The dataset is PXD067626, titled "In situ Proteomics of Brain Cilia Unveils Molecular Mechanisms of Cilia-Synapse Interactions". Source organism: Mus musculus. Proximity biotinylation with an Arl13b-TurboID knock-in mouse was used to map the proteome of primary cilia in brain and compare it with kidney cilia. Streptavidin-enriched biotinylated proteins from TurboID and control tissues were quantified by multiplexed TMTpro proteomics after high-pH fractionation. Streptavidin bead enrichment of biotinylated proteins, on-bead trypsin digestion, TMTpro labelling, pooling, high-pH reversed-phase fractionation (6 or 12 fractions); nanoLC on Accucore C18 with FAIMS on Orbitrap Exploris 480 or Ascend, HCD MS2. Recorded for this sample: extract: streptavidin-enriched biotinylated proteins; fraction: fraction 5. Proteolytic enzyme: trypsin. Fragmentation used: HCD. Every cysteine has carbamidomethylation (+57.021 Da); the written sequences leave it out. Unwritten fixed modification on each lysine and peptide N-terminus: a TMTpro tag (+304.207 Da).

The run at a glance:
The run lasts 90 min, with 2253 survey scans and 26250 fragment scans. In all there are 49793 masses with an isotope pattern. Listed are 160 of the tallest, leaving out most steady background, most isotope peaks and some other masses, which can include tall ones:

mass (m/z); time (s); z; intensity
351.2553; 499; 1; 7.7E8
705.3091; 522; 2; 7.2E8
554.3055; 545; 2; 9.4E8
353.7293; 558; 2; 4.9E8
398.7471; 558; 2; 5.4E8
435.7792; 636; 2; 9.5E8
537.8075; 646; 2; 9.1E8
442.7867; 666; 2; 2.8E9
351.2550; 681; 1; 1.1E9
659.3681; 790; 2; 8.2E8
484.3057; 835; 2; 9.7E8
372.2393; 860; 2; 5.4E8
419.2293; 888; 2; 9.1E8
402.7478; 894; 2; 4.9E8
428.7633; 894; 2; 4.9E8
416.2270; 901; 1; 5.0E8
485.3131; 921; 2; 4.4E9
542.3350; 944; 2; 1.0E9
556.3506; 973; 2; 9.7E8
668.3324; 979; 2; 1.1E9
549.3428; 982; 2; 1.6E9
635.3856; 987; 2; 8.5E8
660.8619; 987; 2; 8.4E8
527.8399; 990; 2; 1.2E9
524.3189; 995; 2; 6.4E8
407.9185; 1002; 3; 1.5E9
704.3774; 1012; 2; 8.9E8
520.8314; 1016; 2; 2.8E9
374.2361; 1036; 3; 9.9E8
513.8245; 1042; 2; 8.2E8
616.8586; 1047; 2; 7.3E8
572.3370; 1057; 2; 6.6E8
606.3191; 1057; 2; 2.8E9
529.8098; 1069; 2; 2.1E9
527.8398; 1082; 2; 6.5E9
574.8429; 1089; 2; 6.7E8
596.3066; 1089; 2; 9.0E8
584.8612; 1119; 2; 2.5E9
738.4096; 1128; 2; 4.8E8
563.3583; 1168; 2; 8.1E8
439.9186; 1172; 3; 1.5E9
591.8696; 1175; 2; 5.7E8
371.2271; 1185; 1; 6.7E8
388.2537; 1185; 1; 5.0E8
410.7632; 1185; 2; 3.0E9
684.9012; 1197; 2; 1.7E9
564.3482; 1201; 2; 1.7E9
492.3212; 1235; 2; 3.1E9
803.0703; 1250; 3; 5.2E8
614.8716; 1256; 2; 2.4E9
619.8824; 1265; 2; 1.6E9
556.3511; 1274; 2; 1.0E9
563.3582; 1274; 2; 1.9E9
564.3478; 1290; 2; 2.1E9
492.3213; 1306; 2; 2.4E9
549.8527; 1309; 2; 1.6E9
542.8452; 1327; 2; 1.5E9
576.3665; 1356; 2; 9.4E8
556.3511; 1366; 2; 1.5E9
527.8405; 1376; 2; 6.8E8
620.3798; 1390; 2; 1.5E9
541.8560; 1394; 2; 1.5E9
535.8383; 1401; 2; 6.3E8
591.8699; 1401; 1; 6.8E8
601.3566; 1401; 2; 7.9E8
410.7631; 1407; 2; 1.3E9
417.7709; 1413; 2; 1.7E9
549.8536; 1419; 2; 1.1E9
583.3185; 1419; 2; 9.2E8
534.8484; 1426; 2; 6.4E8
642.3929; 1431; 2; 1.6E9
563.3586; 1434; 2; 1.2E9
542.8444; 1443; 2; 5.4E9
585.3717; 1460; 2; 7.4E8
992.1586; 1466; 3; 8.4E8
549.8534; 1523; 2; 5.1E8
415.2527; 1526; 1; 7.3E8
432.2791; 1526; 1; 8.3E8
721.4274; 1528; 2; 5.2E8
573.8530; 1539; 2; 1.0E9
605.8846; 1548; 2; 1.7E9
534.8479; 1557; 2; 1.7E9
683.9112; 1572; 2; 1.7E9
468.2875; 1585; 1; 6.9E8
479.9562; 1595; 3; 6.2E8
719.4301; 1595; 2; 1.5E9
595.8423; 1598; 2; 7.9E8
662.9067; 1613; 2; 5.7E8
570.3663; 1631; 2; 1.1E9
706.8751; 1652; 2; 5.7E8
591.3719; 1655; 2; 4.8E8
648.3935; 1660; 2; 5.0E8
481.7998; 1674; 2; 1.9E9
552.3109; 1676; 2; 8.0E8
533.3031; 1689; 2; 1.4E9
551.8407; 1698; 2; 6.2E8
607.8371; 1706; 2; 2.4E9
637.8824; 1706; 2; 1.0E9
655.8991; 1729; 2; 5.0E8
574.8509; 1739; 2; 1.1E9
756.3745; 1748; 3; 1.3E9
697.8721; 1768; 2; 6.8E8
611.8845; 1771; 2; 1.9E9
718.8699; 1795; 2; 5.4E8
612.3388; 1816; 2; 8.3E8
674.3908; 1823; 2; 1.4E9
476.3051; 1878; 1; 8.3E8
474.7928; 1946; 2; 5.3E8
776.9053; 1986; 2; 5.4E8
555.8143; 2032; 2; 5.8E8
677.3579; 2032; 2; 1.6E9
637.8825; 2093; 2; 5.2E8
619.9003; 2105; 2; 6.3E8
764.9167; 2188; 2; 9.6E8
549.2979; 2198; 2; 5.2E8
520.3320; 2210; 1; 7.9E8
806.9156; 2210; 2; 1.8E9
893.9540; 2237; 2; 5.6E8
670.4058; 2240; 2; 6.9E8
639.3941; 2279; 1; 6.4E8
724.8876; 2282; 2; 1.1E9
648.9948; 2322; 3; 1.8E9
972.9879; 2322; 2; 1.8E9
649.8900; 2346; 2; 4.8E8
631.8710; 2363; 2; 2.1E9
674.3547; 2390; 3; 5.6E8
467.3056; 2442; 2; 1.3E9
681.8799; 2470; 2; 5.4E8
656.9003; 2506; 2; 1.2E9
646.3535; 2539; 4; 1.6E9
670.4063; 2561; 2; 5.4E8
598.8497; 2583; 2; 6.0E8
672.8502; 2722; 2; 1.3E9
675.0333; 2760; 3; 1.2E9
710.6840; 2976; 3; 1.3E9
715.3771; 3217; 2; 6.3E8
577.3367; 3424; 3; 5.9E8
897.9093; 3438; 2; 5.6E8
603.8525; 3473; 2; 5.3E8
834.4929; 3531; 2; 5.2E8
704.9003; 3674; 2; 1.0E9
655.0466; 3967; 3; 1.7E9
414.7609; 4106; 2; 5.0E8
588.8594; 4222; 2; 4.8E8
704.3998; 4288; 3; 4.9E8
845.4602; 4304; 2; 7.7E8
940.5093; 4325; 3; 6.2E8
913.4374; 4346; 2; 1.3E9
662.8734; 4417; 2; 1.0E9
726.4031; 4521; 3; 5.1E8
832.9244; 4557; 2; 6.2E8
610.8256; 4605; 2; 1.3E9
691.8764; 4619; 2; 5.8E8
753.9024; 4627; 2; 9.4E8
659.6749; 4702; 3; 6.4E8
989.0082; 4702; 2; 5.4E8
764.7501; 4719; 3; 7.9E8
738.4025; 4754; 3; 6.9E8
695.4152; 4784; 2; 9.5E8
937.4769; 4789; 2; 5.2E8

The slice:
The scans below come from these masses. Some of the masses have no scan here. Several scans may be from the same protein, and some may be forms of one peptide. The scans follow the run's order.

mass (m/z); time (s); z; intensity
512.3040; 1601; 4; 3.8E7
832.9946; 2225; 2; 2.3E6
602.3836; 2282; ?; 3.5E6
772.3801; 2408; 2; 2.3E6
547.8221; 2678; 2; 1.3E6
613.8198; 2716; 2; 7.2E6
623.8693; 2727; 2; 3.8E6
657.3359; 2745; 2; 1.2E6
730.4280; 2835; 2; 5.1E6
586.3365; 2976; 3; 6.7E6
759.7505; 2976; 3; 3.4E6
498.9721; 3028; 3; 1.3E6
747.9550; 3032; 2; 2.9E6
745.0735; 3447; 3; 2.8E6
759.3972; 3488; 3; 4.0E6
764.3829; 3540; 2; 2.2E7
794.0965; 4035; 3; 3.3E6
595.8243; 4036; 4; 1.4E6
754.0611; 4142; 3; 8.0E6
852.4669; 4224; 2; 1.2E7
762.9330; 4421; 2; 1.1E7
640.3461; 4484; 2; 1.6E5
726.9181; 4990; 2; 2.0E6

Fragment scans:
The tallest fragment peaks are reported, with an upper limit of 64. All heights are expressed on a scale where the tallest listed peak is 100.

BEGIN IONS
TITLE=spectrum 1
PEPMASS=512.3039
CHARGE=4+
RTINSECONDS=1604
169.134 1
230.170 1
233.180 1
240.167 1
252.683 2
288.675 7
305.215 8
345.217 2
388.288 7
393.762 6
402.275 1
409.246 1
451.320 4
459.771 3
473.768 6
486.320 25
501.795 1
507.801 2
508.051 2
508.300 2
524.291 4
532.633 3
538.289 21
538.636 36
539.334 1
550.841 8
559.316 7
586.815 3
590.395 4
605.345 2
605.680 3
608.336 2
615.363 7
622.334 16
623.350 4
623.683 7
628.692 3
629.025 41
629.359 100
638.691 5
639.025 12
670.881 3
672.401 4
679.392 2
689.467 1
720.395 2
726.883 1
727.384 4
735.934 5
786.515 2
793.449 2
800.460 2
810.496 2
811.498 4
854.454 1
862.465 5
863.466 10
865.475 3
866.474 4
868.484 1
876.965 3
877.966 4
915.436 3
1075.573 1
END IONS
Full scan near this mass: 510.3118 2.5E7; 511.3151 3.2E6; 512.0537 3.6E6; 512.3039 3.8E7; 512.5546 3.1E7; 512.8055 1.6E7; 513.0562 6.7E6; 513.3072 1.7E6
Proposed peptide: RDLQEEPAPVRK - near certain, 99%
From: Leucine-rich PPR motif-containing protein, mitochondrial (Lrpprc, Q6PB66)
Fragment ions:
451.320 y1+
402.275 y4++
486.320 y6++
550.841 y7++
615.363 y8++
679.392 y9++
735.934 y10++
793.449 y11++
288.675 b2++
345.217 b3++
409.246 b4++
473.768 b5++
1075.573 b6+
538.289 b6++
586.815 b7++
622.334 b8++
720.395 b10++
532.633 b11+++
590.395 y2-NH3+
689.467 y3-NH3+
786.515 y4-NH3+
393.762 y4-NH3++
670.881 y9-NH3++
559.316 b2-NH3+
672.401 b3-NH3+
800.460 b4-NH3+
507.801 parent-H2O++++
508.051 parent-NH3++++
305.215 intact tag
508.300 parent-NH3++++ M+1

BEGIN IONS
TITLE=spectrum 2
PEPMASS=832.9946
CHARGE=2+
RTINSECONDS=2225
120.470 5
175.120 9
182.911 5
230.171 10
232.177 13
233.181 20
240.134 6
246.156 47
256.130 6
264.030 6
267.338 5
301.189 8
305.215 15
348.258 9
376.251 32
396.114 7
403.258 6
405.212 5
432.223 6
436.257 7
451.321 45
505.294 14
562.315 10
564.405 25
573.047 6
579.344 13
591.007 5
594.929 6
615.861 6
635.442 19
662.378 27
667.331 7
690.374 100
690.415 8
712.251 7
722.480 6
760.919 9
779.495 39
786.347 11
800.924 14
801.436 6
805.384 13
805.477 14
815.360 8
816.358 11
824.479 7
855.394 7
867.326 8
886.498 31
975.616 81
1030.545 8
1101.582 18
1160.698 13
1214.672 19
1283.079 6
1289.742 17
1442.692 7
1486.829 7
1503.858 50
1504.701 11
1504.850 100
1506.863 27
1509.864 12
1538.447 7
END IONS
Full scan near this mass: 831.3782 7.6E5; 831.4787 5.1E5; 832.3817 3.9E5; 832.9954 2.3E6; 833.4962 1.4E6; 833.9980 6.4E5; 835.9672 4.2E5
Proposed peptide: AEGQPVGSALK - near certain, 99%
From: Leucine-rich PPR motif-containing protein, mitochondrial (Lrpprc, Q6PB66)
Fragment ions:
451.321 y1+
564.405 y2+
635.442 y3+
722.480 y4+
779.495 y5+
975.616 y7+
1160.698 y9+
1289.742 y10+
376.251 b1+
505.294 b2+
562.315 b3+
690.374 b4+
886.498 b6+
1030.545 b8+
1101.582 b9+
1214.672 b10+
348.258 a1+
662.378 a4+
824.479 parent-NH3++
305.215 intact tag

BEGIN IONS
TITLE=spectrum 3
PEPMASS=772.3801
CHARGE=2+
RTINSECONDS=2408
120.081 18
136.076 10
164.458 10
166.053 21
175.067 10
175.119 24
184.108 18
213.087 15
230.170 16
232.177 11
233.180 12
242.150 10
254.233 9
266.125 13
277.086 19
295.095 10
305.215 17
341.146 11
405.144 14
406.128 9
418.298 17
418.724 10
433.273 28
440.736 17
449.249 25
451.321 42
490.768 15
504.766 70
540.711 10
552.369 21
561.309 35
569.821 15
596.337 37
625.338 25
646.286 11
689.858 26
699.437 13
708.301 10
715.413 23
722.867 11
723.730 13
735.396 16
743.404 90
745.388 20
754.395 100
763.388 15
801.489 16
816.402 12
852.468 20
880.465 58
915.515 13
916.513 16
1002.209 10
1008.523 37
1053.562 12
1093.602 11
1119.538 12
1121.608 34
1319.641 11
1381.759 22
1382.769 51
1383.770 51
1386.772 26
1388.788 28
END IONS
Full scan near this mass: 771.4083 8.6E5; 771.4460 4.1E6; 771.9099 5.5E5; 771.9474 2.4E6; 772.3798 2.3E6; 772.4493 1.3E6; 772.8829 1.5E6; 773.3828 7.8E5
Proposed peptide: QYFHQLQEM(ox) - near certain, 99%
From: Leucine-rich PPR motif-containing protein, mitochondrial (Lrpprc, Q6PB66)
Fragment ions:
166.053 y1+
295.095 y2+
433.273 b1+
596.337 b2+
743.404 b3+
880.465 b4+
440.736 b4++
1008.523 b5+
504.766 b5++
1121.608 b6+
561.309 b6++
625.338 b7++
689.858 b8++
277.086 y2-H2O+
405.144 y3-H2O+
406.128 y3-NH3+
646.286 y5-H2O+
715.413 a3+
852.468 a4+
242.150 internal QL
266.125 internal HQ
120.081 Imm-F
136.076 Imm-Y
305.215 intact tag

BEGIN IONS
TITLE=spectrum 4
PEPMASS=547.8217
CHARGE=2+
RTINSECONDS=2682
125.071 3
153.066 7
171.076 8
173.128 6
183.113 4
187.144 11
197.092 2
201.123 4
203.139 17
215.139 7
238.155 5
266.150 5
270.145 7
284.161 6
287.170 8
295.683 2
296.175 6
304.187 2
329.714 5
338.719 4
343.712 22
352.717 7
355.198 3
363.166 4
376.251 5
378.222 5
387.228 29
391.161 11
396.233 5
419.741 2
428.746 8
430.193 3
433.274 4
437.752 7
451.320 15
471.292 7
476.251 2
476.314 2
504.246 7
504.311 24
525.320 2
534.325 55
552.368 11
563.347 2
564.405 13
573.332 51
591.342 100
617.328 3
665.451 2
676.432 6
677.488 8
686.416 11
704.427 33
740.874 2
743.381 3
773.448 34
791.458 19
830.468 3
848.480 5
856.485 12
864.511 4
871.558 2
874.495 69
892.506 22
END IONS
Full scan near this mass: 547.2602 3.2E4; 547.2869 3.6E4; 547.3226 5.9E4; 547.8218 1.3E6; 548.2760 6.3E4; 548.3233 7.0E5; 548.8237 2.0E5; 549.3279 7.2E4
Proposed peptide: AGASISTLA - near certain, 99%
From: Dynactin subunit 4 (Dctn4, Q8CBY8)
Fragment ions:
203.139 y2+
304.187 y3+
376.251 b1+
433.274 b2+
504.311 b3+
591.342 b4+
704.427 b5+
791.458 b6+
892.506 b7+
573.332 b4-H2O+
686.416 b5-H2O+
773.448 b6-H2O+
874.495 b7-H2O+
476.314 a3+
563.347 a4+
676.432 a5+
864.511 a7+
173.128 internal SI-CO
183.113 internal SI-H2O
187.144 internal TL-CO
201.123 internal SI
215.139 internal TL

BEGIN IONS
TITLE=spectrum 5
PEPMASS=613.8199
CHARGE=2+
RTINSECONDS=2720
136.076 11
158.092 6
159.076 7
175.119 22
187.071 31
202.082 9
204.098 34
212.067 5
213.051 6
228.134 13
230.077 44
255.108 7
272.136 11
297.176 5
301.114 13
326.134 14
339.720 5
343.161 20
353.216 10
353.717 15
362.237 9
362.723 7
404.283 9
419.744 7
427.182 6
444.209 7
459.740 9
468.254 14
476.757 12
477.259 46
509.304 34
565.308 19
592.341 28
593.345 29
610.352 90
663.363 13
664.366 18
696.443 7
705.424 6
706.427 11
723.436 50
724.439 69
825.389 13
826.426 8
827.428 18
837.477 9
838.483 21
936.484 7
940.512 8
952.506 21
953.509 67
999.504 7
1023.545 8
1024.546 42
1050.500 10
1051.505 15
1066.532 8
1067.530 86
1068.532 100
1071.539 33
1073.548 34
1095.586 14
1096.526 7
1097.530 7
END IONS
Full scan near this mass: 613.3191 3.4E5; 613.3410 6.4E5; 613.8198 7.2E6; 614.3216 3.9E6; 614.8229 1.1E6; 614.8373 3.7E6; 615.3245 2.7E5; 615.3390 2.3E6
Proposed peptide: GFTLNDAAN - near certain, 99%
From: Leucine-rich PPR motif-containing protein, mitochondrial (Lrpprc, Q6PB66)
Fragment ions:
204.098 y2+
362.237 b1+
509.304 b2+
610.352 b3+
723.436 b4+
837.477 b5+
952.506 b6+
1023.545 b7+
187.071 y2-NH3+
592.341 b3-H2O+
705.424 b4-H2O+
301.114 internal NDA
343.161 internal LND
444.209 internal TLND

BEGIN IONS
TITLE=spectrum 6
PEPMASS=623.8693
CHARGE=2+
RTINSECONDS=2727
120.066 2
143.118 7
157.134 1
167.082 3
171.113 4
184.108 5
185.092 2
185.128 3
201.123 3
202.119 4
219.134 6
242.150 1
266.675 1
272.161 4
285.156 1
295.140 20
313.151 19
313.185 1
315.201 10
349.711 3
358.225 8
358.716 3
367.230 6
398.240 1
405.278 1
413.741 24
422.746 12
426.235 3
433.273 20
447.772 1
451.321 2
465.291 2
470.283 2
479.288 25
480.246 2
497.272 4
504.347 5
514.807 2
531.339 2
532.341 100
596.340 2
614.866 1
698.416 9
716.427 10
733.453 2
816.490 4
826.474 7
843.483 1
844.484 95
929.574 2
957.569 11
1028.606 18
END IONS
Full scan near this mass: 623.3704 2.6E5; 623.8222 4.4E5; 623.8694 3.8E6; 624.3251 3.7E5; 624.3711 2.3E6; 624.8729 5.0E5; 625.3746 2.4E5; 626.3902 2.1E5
Proposed peptide: QVPSQIAVT - near certain, 99%
From: Leucine-rich PPR motif-containing protein, mitochondrial (Lrpprc, Q6PB66)
Fragment ions:
120.066 y1+
219.134 y2+
433.273 b1+
532.341 b2+
716.427 b4+
844.484 b5+
957.569 b6+
1028.606 b7+
201.123 y2-H2O+
272.161 y3-H2O+
698.416 b4-H2O+
826.474 b5-H2O+
405.278 a1+
504.347 a2+
816.490 a5+
929.574 a6+
614.866 parent-H2O++
143.118 internal AV-CO
157.134 internal IA-CO
167.082 internal PS-H2O
171.113 internal AV
185.092 internal PS
185.128 internal IA
242.150 internal QI
295.140 internal PSQ-H2O
313.151 internal PSQ
313.185 internal QIA
426.235 internal PSQI
497.272 internal PSQIA
596.340 internal PSQIAV

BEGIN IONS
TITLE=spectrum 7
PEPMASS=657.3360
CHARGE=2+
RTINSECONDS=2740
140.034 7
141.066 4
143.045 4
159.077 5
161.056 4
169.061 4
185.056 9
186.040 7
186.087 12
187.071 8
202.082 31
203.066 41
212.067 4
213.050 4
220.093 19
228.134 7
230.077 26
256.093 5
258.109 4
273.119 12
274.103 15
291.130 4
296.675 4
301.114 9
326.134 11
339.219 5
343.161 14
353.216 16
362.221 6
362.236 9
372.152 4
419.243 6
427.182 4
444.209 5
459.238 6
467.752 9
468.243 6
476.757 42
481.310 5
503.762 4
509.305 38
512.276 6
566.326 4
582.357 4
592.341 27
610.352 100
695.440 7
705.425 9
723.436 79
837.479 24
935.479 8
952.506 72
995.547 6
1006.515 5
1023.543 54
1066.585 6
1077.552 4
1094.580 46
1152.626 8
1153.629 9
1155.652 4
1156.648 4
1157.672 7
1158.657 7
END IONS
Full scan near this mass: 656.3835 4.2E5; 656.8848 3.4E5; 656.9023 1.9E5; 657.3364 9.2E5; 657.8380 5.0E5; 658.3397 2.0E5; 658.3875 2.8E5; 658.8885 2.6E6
Against scan 5, the neutral mass is about 87.03 Da heavier. Shared peaks include that scan's b1+, b2+, b3+, b4+, b5+, b6+ and b7+. Moved by the same mass: that scan's y2+ to 291.130 (y3+ here).
Proposed peptide: GFTLNDAANS - near certain, 99%
From: Leucine-rich PPR motif-containing protein, mitochondrial (Lrpprc, Q6PB66)
Fragment ions:
220.093 y2+
291.130 y3+
362.236 b1+
509.305 b2+
610.352 b3+
723.436 b4+
837.479 b5+
952.506 b6+
1023.543 b7+
1094.580 b8+
202.082 y2-H2O+
203.066 y2-NH3+
273.119 y3-H2O+
274.103 y3-NH3+
592.341 b3-H2O+
705.425 b4-H2O+
935.479 b6-NH3+
1006.515 b7-NH3+
1077.552 b8-NH3+
481.310 a2+
582.357 a3+
695.440 a4+
995.547 a7+
1066.585 a8+
159.077 internal DA-CO
186.087 internal AN
187.071 internal DA
228.134 internal LN
230.077 internal ND
258.109 internal DAA
301.114 internal NDA
343.161 internal LND
372.152 internal NDAA
444.209 internal TLND

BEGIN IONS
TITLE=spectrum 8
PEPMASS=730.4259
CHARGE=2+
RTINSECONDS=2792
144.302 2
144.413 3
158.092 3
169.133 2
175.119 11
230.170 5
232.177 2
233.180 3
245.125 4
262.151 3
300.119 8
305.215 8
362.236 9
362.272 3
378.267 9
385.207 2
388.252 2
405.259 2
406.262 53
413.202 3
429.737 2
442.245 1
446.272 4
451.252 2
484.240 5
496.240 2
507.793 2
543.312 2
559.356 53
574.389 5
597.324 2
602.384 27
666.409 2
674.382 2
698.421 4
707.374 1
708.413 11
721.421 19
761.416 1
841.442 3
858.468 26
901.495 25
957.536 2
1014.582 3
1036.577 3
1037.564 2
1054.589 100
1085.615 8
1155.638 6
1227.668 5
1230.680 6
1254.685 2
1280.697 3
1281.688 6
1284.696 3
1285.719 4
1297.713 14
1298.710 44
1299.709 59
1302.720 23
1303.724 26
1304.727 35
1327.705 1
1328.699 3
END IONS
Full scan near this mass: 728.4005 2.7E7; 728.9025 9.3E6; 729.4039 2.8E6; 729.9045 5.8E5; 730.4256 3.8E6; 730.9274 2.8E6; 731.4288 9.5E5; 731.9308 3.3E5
Proposed peptide: TPVPSDIAISR - near certain, 99%
From: C-1-tetrahydrofolate synthase, cytoplasmic (Mthfd1, Q922D8)
Fragment ions:
175.119 y1+
262.151 y2+
446.272 y4+
559.356 y5+
674.382 y6+
761.416 y7+
858.468 y8+
429.737 y8++
957.536 y9+
1054.589 y10+
406.262 b1+
602.384 b3+
901.495 b6+
1014.582 b7+
1085.615 b8+
158.092 y1-NH3+
245.125 y2-NH3+
841.442 y8-NH3+
1036.577 y10-H2O+
1037.564 y10-NH3+
378.267 a1+
574.389 a3+
721.421 parent-H2O++
300.119 internal PSD
413.202 internal PSDI
484.240 internal PSDIA
496.240 internal PVPSD
597.324 internal PSDIAI
305.215 intact tag

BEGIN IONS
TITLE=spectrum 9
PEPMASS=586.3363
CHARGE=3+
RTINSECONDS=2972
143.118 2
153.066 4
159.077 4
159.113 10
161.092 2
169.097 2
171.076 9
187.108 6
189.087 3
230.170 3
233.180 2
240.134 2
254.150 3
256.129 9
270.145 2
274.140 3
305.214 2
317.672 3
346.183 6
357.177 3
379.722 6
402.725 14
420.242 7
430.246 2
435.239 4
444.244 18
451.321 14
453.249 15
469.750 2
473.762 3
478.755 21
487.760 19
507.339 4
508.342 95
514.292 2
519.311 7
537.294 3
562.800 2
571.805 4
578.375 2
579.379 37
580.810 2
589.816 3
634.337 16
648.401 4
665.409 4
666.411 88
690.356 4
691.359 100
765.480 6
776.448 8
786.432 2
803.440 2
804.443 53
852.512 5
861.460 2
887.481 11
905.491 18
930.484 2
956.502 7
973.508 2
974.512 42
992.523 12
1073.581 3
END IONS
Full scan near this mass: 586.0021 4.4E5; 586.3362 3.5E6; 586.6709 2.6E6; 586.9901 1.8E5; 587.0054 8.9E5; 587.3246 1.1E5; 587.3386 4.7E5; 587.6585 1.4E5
Proposed peptide: DVDGLTSVSAGK - near certain, 99%
From: C-1-tetrahydrofolate synthase, cytoplasmic (Mthfd1, Q922D8)
Fragment ions:
451.321 y1+
508.342 y2+
579.379 y3+
666.411 y4+
765.480 y5+
852.512 y6+
420.242 b1+
519.311 b2+
634.337 b3+
691.359 b4+
804.443 b5+
905.491 b6+
992.523 b7+
648.401 y4-H2O+
786.432 b5-H2O+
887.481 b6-H2O+
974.512 b7-H2O+
1073.581 b8-H2O+
776.448 a5+
159.077 internal SA
159.113 internal SV-CO
161.092 internal TS-CO
169.097 internal SV-H2O
171.076 internal TS-H2O
187.108 internal SV
189.087 internal TS
256.129 internal SVS-H2O
274.140 internal SVS
305.214 intact tag

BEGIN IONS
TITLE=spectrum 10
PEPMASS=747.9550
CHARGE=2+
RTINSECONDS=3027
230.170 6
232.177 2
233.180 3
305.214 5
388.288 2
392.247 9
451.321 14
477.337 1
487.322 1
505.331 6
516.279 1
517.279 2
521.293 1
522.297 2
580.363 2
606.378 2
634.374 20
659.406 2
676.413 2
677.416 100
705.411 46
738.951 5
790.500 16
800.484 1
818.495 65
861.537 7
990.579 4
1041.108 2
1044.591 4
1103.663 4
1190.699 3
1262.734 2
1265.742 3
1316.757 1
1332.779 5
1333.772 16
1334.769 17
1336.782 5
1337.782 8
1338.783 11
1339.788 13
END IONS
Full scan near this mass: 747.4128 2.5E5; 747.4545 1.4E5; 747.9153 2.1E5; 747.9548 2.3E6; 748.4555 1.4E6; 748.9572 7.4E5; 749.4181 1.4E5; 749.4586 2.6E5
Proposed peptide: SLEAIPEK - near certain, 99%
From: Inactive phospholipase C-like protein 2 (Plcl2, Q8K394)
Fragment ions:
451.321 y1+
580.363 y2+
677.416 y3+
790.500 y4+
861.537 y5+
990.579 y6+
1103.663 y7+
392.247 b1+
505.331 b2+
634.374 b3+
705.411 b4+
818.495 b5+
1044.591 b7+
659.406 y3-H2O+
487.322 b2-H2O+
800.484 b5-H2O+
477.337 a2+
606.378 a3+
738.951 parent-H2O++
305.214 intact tag

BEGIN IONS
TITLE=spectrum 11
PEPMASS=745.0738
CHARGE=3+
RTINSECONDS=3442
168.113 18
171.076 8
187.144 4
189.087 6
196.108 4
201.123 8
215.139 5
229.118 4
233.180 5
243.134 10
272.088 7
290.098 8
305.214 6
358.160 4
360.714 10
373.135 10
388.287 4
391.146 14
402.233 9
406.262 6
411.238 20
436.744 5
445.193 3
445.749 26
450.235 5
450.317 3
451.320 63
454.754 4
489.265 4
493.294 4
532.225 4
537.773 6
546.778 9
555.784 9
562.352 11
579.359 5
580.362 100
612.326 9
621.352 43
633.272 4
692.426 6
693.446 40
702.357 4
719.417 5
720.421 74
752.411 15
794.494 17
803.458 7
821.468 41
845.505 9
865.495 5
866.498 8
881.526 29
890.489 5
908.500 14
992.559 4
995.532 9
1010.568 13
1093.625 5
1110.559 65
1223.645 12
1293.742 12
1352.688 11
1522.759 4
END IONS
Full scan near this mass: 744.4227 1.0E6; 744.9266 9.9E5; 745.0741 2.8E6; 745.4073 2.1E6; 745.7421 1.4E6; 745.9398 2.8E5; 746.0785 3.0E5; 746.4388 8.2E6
Proposed peptide: TSQVTSSDLESTLEK - near certain, 99%
From: Leucine-rich PPR motif-containing protein, mitochondrial (Lrpprc, Q6PB66)
Fragment ions:
451.320 y1+
580.362 y2+
693.446 y3+
794.494 y4+
881.526 y5+
1010.568 y6+
406.262 b1+
493.294 b2+
621.352 b3+
720.421 b4+
821.468 b5+
908.500 b6+
995.532 b7+
1110.559 b8+
1223.645 b9+
1352.688 b10+
562.352 y2-H2O+
992.559 y6-H2O+
803.458 b5-H2O+
890.489 b6-H2O+
1522.759 b12-H2O+
692.426 a4+
171.076 internal TS-H2O
187.144 internal TL-CO
189.087 internal TS
201.123 internal VT
215.139 internal TL
229.118 internal DL
243.134 internal LE
272.088 internal SSD-H2O
290.098 internal SSD
358.160 internal DLE
391.146 internal TSSD
445.193 internal SDLE
305.214 intact tag

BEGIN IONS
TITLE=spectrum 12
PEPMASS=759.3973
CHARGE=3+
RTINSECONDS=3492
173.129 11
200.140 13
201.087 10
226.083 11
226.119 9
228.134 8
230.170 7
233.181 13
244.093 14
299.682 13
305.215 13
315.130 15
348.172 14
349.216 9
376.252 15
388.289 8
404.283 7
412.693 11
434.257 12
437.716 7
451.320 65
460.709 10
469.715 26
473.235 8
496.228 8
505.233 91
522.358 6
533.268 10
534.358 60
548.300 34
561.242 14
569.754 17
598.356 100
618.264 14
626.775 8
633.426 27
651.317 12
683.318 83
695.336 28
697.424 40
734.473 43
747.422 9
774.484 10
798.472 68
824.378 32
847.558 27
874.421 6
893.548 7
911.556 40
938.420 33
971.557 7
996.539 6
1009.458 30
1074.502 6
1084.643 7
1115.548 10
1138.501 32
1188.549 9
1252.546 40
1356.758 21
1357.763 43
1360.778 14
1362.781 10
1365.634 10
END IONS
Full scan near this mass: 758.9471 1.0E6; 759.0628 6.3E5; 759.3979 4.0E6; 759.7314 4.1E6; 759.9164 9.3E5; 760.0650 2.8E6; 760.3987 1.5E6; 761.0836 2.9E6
Proposed peptide: AGDM(ox)ENAENILTVM(ox)K - near certain, 99%
From: Leucine-rich PPR motif-containing protein, mitochondrial (Lrpprc, Q6PB66)
Fragment ions:
451.320 y1+
598.356 y2+
299.682 y2++
697.424 y3+
349.216 y3++
798.472 y4+
911.556 y5+
376.252 b1+
548.300 b3+
695.336 b4+
824.378 b5+
938.420 b6+
1009.458 b7+
1138.501 b8+
1252.546 b9+
1365.634 b10+
534.358 y2-CH4SO+
633.426 y3-CH4SO+
734.473 y4-CH4SO+
847.558 y5-CH4SO+
893.548 y5-H2O+
874.421 b6-CH4SO+
1074.502 b8-CH4SO+
1188.549 b9-CH4SO+
200.140 internal NI-CO
201.087 internal AE
226.083 internal EN-H2O
228.134 internal NI
244.093 internal EN
315.130 internal ENA
305.215 intact tag

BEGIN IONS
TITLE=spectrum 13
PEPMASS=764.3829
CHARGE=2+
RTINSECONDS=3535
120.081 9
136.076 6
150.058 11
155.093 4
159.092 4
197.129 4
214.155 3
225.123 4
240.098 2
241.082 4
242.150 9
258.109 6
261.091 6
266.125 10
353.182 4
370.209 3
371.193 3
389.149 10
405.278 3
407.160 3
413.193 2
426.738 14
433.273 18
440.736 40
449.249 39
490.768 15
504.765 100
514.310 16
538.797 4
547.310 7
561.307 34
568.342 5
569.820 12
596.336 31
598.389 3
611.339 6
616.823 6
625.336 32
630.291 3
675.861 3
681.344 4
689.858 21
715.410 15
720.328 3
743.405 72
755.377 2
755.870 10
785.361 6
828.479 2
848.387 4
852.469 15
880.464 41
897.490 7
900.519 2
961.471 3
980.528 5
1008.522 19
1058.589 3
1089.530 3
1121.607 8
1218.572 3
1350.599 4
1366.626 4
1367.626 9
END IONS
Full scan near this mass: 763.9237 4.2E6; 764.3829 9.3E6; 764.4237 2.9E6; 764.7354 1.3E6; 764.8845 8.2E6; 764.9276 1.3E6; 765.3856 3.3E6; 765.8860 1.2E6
Against scan 3, this peptide measures about 15.99 Da lighter. The peaks in common include scan 3's b4+, b4++, b5+, b5++, b6+, b6++, b7++ and b8++. Shifted by that mass: that scan's y1+ to 150.058.
Proposed peptide: QYFHQLQEM - near certain, 99%
From: Leucine-rich PPR motif-containing protein, mitochondrial (Lrpprc, Q6PB66)
Fragment ions:
150.058 y1+
407.160 y3+
785.361 y6+
433.273 b1+
596.336 b2+
743.405 b3+
880.464 b4+
440.736 b4++
1008.522 b5+
504.765 b5++
1121.607 b6+
561.307 b6++
625.336 b7++
689.858 b8++
261.091 y2-H2O+
389.149 y3-H2O+
630.291 y5-H2O+
616.823 b7-NH3++
681.344 b8-NH3++
405.278 a1+
568.342 a2+
715.410 a3+
852.469 a4+
980.528 a5+
755.377 parent-H2O++
755.870 parent-NH3++
214.155 internal QL-CO
240.098 internal QE-H2O
242.150 internal QL
258.109 internal QE
266.125 internal HQ
353.182 internal LQE-H2O
370.209 internal QLQ
371.193 internal LQE
413.193 internal FHQ
120.081 Imm-F
136.076 Imm-Y

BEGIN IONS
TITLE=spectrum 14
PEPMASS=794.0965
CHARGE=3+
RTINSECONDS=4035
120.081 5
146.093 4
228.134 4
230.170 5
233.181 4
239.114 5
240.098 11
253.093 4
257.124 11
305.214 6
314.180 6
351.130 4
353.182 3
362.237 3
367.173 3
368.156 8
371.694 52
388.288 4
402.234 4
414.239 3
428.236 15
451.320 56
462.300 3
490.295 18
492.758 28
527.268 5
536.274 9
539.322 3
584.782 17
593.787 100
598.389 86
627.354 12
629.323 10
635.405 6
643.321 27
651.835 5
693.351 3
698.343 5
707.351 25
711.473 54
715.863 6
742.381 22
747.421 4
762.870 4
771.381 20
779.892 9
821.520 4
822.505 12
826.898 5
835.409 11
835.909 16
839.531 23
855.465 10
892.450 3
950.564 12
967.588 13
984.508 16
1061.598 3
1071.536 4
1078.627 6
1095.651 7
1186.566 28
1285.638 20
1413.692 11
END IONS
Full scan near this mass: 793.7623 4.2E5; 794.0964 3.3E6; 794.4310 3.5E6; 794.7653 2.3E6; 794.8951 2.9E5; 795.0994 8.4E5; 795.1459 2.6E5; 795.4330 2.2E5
Proposed peptide: GQHDLESDVQQQLFK - near certain, 99%
From: Ubiquitin carboxyl-terminal hydrolase 24 (Usp24, B1AY13)
Fragment ions:
451.320 y1+
598.389 y2+
711.473 y3+
839.531 y4+
967.588 y5+
1095.651 y6+
362.237 b1+
490.295 b2+
627.354 b3+
314.180 b3++
742.381 b4+
371.694 b4++
855.465 b5+
428.236 b5++
984.508 b6+
492.758 b6++
1071.536 b7+
536.274 b7++
1186.566 b8+
593.787 b8++
1285.638 b9+
643.321 b9++
1413.692 b10+
707.351 b10++
771.381 b11++
835.409 b12++
821.520 y4-H2O+
822.505 y4-NH3+
950.564 y5-NH3+
1078.627 y6-NH3+
527.268 b7-H2O++
584.782 b8-H2O++
698.343 b10-H2O++
762.870 b11-NH3++
826.898 b12-NH3++
462.300 a2+
228.134 internal VQ
253.093 internal HD
257.124 internal QQ
120.081 Imm-F
305.214 intact tag
835.909 b12++ M+1

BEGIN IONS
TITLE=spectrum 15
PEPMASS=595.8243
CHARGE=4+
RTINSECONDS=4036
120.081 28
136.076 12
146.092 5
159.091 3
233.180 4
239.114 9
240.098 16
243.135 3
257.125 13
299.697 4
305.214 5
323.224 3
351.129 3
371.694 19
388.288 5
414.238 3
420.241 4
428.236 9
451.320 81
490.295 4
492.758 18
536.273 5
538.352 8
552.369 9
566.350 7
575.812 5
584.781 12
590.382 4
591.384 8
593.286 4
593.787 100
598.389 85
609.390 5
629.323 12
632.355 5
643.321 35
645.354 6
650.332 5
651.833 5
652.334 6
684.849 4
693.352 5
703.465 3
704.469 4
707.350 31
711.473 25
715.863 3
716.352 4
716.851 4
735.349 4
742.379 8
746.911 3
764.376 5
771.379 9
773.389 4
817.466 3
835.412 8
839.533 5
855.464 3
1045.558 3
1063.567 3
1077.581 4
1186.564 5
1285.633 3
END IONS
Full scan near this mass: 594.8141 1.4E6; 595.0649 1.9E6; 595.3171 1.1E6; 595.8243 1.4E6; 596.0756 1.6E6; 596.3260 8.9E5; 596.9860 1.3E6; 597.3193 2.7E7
Same neutral mass as scan 14, in a different charge state and at about the same time. Recurring here: scan 14's b9++, b10++, b11++, b12++, y1+, y2+, y3+ and y4+.
Proposed peptide: GQHDLESDVQQQLFK - near certain, 99%
From: Ubiquitin carboxyl-terminal hydrolase 24 (Usp24, B1AY13)
Fragment ions:
451.320 y1+
598.389 y2+
299.697 y2++
711.473 y3+
839.533 y4+
490.295 b2+
742.379 b4+
371.694 b4++
855.464 b5+
428.236 b5++
492.758 b6++
536.273 b7++
1186.564 b8+
593.787 b8++
1285.633 b9+
643.321 b9++
707.350 b10++
771.379 b11++
835.412 b12++
584.781 b8-H2O++
243.135 internal LE
257.125 internal QQ
120.081 Imm-F
305.214 intact tag

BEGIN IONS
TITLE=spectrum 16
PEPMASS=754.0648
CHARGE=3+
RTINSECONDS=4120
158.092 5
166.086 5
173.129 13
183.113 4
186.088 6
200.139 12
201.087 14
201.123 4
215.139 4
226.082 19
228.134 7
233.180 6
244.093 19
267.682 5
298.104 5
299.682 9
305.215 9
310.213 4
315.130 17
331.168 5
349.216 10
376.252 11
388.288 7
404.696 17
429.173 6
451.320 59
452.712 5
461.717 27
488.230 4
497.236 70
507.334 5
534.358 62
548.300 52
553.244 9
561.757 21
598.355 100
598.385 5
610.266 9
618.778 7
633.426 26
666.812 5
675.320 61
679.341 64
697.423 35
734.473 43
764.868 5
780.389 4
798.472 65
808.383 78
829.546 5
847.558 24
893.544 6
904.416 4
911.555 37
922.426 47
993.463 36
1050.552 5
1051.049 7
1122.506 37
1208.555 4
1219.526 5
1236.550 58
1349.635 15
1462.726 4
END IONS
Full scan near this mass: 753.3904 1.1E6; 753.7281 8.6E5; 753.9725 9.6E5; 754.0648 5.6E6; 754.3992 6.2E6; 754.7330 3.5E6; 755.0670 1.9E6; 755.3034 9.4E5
Relative to scan 12, the neutral mass is about 16.00 Da lighter. Shared peaks include that scan's b3+, y1+, y2+, y2++, y3+, y3++, y4+ and y5+. Shifted by that mass: scan 12's b4+ to 679.341, b5+ to 808.383, b6+ to 922.426, b7+ to 993.463, b8+ to 1122.506.
Proposed peptide: AGDMENAENILTVM(ox)K - near certain, 99%
From: Leucine-rich PPR motif-containing protein, mitochondrial (Lrpprc, Q6PB66)
Fragment ions:
451.320 y1+
598.355 y2+
299.682 y2++
697.423 y3+
349.216 y3++
798.472 y4+
911.555 y5+
376.252 b1+
548.300 b3+
679.341 b4+
808.383 b5+
922.426 b6+
993.463 b7+
1122.506 b8+
1236.550 b9+
1349.635 b10+
1462.726 b11+
534.358 y2-CH4SO+
267.682 y2-CH4SO++
633.426 y3-CH4SO+
734.473 y4-CH4SO+
847.558 y5-CH4SO+
893.544 y5-H2O+
904.416 b6-H2O+
1219.526 b9-NH3+
780.389 a5+
1208.555 a9+
158.092 internal NA-CO
173.129 internal TV-CO
183.113 internal TV-H2O
186.088 internal NA
200.139 internal NI-CO
201.087 internal AE
201.123 internal TV
215.139 internal LT
226.082 internal EN-H2O
228.134 internal NI
244.093 internal EN
315.130 internal ENA
429.173 internal NAEN
305.215 intact tag

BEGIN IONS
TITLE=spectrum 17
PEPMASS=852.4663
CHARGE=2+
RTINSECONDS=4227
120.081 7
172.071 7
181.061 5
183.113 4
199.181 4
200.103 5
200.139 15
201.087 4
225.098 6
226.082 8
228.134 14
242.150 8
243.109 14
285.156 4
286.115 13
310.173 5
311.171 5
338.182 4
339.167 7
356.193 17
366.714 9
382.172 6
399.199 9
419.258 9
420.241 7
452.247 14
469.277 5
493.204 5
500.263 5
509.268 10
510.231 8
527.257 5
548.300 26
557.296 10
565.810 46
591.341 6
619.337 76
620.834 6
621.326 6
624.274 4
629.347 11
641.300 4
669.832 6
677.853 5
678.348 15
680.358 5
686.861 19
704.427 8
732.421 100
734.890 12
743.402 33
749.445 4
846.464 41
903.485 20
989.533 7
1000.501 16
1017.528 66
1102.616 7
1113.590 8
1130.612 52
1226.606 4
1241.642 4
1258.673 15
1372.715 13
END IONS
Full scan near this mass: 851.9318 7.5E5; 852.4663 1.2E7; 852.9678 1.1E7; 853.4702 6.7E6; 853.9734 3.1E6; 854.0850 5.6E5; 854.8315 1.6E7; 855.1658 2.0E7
Proposed peptide: NEAINGNLQNILS - near certain, 99%
From: Leucine-rich PPR motif-containing protein, mitochondrial (Lrpprc, Q6PB66)
Fragment ions:
419.258 b1+
548.300 b2+
619.337 b3+
732.421 b4+
846.464 b5+
903.485 b6+
1017.528 b7+
1130.612 b8+
1258.673 b9+
1372.715 b10+
557.296 y5-NH3+
1000.501 b7-NH3+
1113.590 b8-NH3+
1241.642 b9-NH3+
591.341 a3+
704.427 a4+
989.533 a7+
1102.616 a8+
172.071 internal NG
200.139 internal IN-CO
201.087 internal EA
228.134 internal IN
242.150 internal LQ
243.109 internal QN
285.156 internal ING
286.115 internal NGN
356.193 internal NLQ
399.199 internal INGN
469.277 internal LQNI

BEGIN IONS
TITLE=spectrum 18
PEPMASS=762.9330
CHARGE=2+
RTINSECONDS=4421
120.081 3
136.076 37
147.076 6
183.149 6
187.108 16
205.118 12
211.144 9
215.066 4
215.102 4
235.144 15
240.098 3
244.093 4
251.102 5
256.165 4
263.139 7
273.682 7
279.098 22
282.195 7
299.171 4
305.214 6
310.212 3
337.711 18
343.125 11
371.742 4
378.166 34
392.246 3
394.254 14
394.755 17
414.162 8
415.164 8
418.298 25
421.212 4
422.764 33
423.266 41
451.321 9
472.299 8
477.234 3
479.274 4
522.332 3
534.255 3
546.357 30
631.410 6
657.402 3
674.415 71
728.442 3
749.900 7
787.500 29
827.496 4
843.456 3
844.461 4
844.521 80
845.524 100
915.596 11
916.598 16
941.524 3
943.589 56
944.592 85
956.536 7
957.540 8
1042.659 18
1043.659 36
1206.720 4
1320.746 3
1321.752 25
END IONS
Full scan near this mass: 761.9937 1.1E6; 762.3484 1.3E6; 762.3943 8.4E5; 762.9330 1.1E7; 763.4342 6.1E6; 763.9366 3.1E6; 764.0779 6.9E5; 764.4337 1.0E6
Proposed peptide: LQQLGVVYDVS - near certain, 99%
From: Leucine-rich PPR motif-containing protein, mitochondrial (Lrpprc, Q6PB66)
Fragment ions:
205.118 y2+
418.298 b1+
546.357 b2+
674.415 b3+
787.500 b4+
844.521 b5+
943.589 b6+
1042.659 b7+
1320.746 b9+
187.108 y2-H2O+
827.496 b5-NH3+
915.596 a6+
256.165 internal GVV
299.171 internal QLG
378.166 internal VYD
477.234 internal VVYD
136.076 Imm-Y
305.214 intact tag

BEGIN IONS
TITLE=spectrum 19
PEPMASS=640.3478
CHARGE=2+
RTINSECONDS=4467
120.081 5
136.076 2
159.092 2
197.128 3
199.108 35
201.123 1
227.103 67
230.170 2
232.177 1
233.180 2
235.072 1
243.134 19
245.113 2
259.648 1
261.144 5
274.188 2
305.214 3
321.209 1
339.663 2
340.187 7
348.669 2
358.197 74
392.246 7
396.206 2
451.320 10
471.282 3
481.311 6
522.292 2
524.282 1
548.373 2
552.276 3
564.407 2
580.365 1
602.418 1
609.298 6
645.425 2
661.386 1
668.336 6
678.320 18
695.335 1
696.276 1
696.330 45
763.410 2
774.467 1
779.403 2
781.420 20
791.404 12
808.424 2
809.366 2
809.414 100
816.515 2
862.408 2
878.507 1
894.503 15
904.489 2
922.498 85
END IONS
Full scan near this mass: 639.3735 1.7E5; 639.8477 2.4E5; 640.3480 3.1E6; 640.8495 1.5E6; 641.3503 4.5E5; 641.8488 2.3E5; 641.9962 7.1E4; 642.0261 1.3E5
Proposed peptide: SCGSLLPEL - near certain, 99%
From: Leucine-rich PPR motif-containing protein, mitochondrial (Lrpprc, Q6PB66)
Fragment ions:
261.144 y2+
358.197 y3+
471.282 y4+
392.246 b1+
552.276 b2+
609.298 b3+
696.330 b4+
809.414 b5+
922.498 b6+
243.134 y2-H2O+
340.187 y3-H2O+
678.320 b4-H2O+
791.404 b5-H2O+
904.489 b6-H2O+
524.282 a2+
668.336 a4+
781.420 a5+
894.503 a6+
199.108 internal PE-CO
201.123 internal SL
227.103 internal PE
305.214 intact tag

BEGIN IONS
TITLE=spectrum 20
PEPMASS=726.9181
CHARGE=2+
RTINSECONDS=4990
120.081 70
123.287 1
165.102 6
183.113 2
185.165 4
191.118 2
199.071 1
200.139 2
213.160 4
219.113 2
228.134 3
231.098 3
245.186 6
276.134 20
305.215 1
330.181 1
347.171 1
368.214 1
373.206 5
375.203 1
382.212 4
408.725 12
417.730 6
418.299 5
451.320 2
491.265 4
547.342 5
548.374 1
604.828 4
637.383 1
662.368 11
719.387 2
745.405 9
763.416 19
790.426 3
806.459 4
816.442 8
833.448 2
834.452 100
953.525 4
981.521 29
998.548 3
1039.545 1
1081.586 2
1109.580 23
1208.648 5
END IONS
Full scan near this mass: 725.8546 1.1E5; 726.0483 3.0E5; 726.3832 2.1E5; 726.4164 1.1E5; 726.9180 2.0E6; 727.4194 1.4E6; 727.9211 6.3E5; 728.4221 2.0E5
Proposed peptide: LEDTAFQVLL - near certain, 99%
From: Leucine-rich PPR motif-containing protein, mitochondrial (Lrpprc, Q6PB66)
Fragment ions:
245.186 y2+
418.299 b1+
547.342 b2+
662.368 b3+
763.416 b4+
834.452 b5+
981.521 b6+
1109.580 b7+
1208.648 b8+
745.405 b4-H2O+
816.442 b5-H2O+
806.459 a5+
953.525 a6+
1081.586 a7+
185.165 internal VL-CO
191.118 internal AF-CO
200.139 internal QV-CO
213.160 internal VL
219.113 internal AF
228.134 internal QV
276.134 internal FQ
347.171 internal AFQ
375.203 internal FQV
120.081 Imm-F
305.215 intact tag

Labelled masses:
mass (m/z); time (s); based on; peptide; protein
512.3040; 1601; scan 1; RDLQEEPAPVRK; Lrpprc
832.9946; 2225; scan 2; AEGQPVGSALK; Lrpprc
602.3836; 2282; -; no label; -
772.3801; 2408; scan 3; QYFHQLQEM(ox); Lrpprc
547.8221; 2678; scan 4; AGASISTLA; Dctn4
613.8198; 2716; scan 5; GFTLNDAAN; Lrpprc
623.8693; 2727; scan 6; QVPSQIAVT; Lrpprc
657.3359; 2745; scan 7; GFTLNDAANS; Lrpprc
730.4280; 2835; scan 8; TPVPSDIAISR; Mthfd1
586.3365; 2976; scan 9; DVDGLTSVSAGK; Mthfd1
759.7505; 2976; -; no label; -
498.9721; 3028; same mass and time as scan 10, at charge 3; SLEAIPEK; Plcl2
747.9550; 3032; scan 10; SLEAIPEK; Plcl2
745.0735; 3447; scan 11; TSQVTSSDLESTLEK; Lrpprc
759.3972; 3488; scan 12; AGDM(ox)ENAENILTVM(ox)K; Lrpprc
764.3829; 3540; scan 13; QYFHQLQEM; Lrpprc
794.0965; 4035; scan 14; GQHDLESDVQQQLFK; Usp24
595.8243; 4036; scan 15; GQHDLESDVQQQLFK; Usp24
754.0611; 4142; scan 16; AGDMENAENILTVM(ox)K; Lrpprc
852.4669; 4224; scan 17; NEAINGNLQNILS; Lrpprc
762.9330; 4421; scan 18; LQQLGVVYDVS; Lrpprc
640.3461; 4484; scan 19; SCGSLLPEL; Lrpprc
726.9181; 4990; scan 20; LEDTAFQVLL; Lrpprc

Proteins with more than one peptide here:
- Scans 1, 2, 3, 5, 6, 7, 11, 12, 13, 16, 17, 18, 19 and 20: 12 peptides of Leucine-rich PPR motif-containing protein, mitochondrial (Lrpprc, Q6PB66). These scans cover residues 66-77, 128-136, 152-162, 244-258, 349-358, 513-525, 605-613, 655-669, 672-682, 1098-1107 and 1134-1142 of its 1392 residues.
- Scans 8 and 9: 2 peptides of C-1-tetrahydrofolate synthase, cytoplasmic (Mthfd1, Q922D8). These scans cover residues 123-134 and 314-324 of its 935 residues.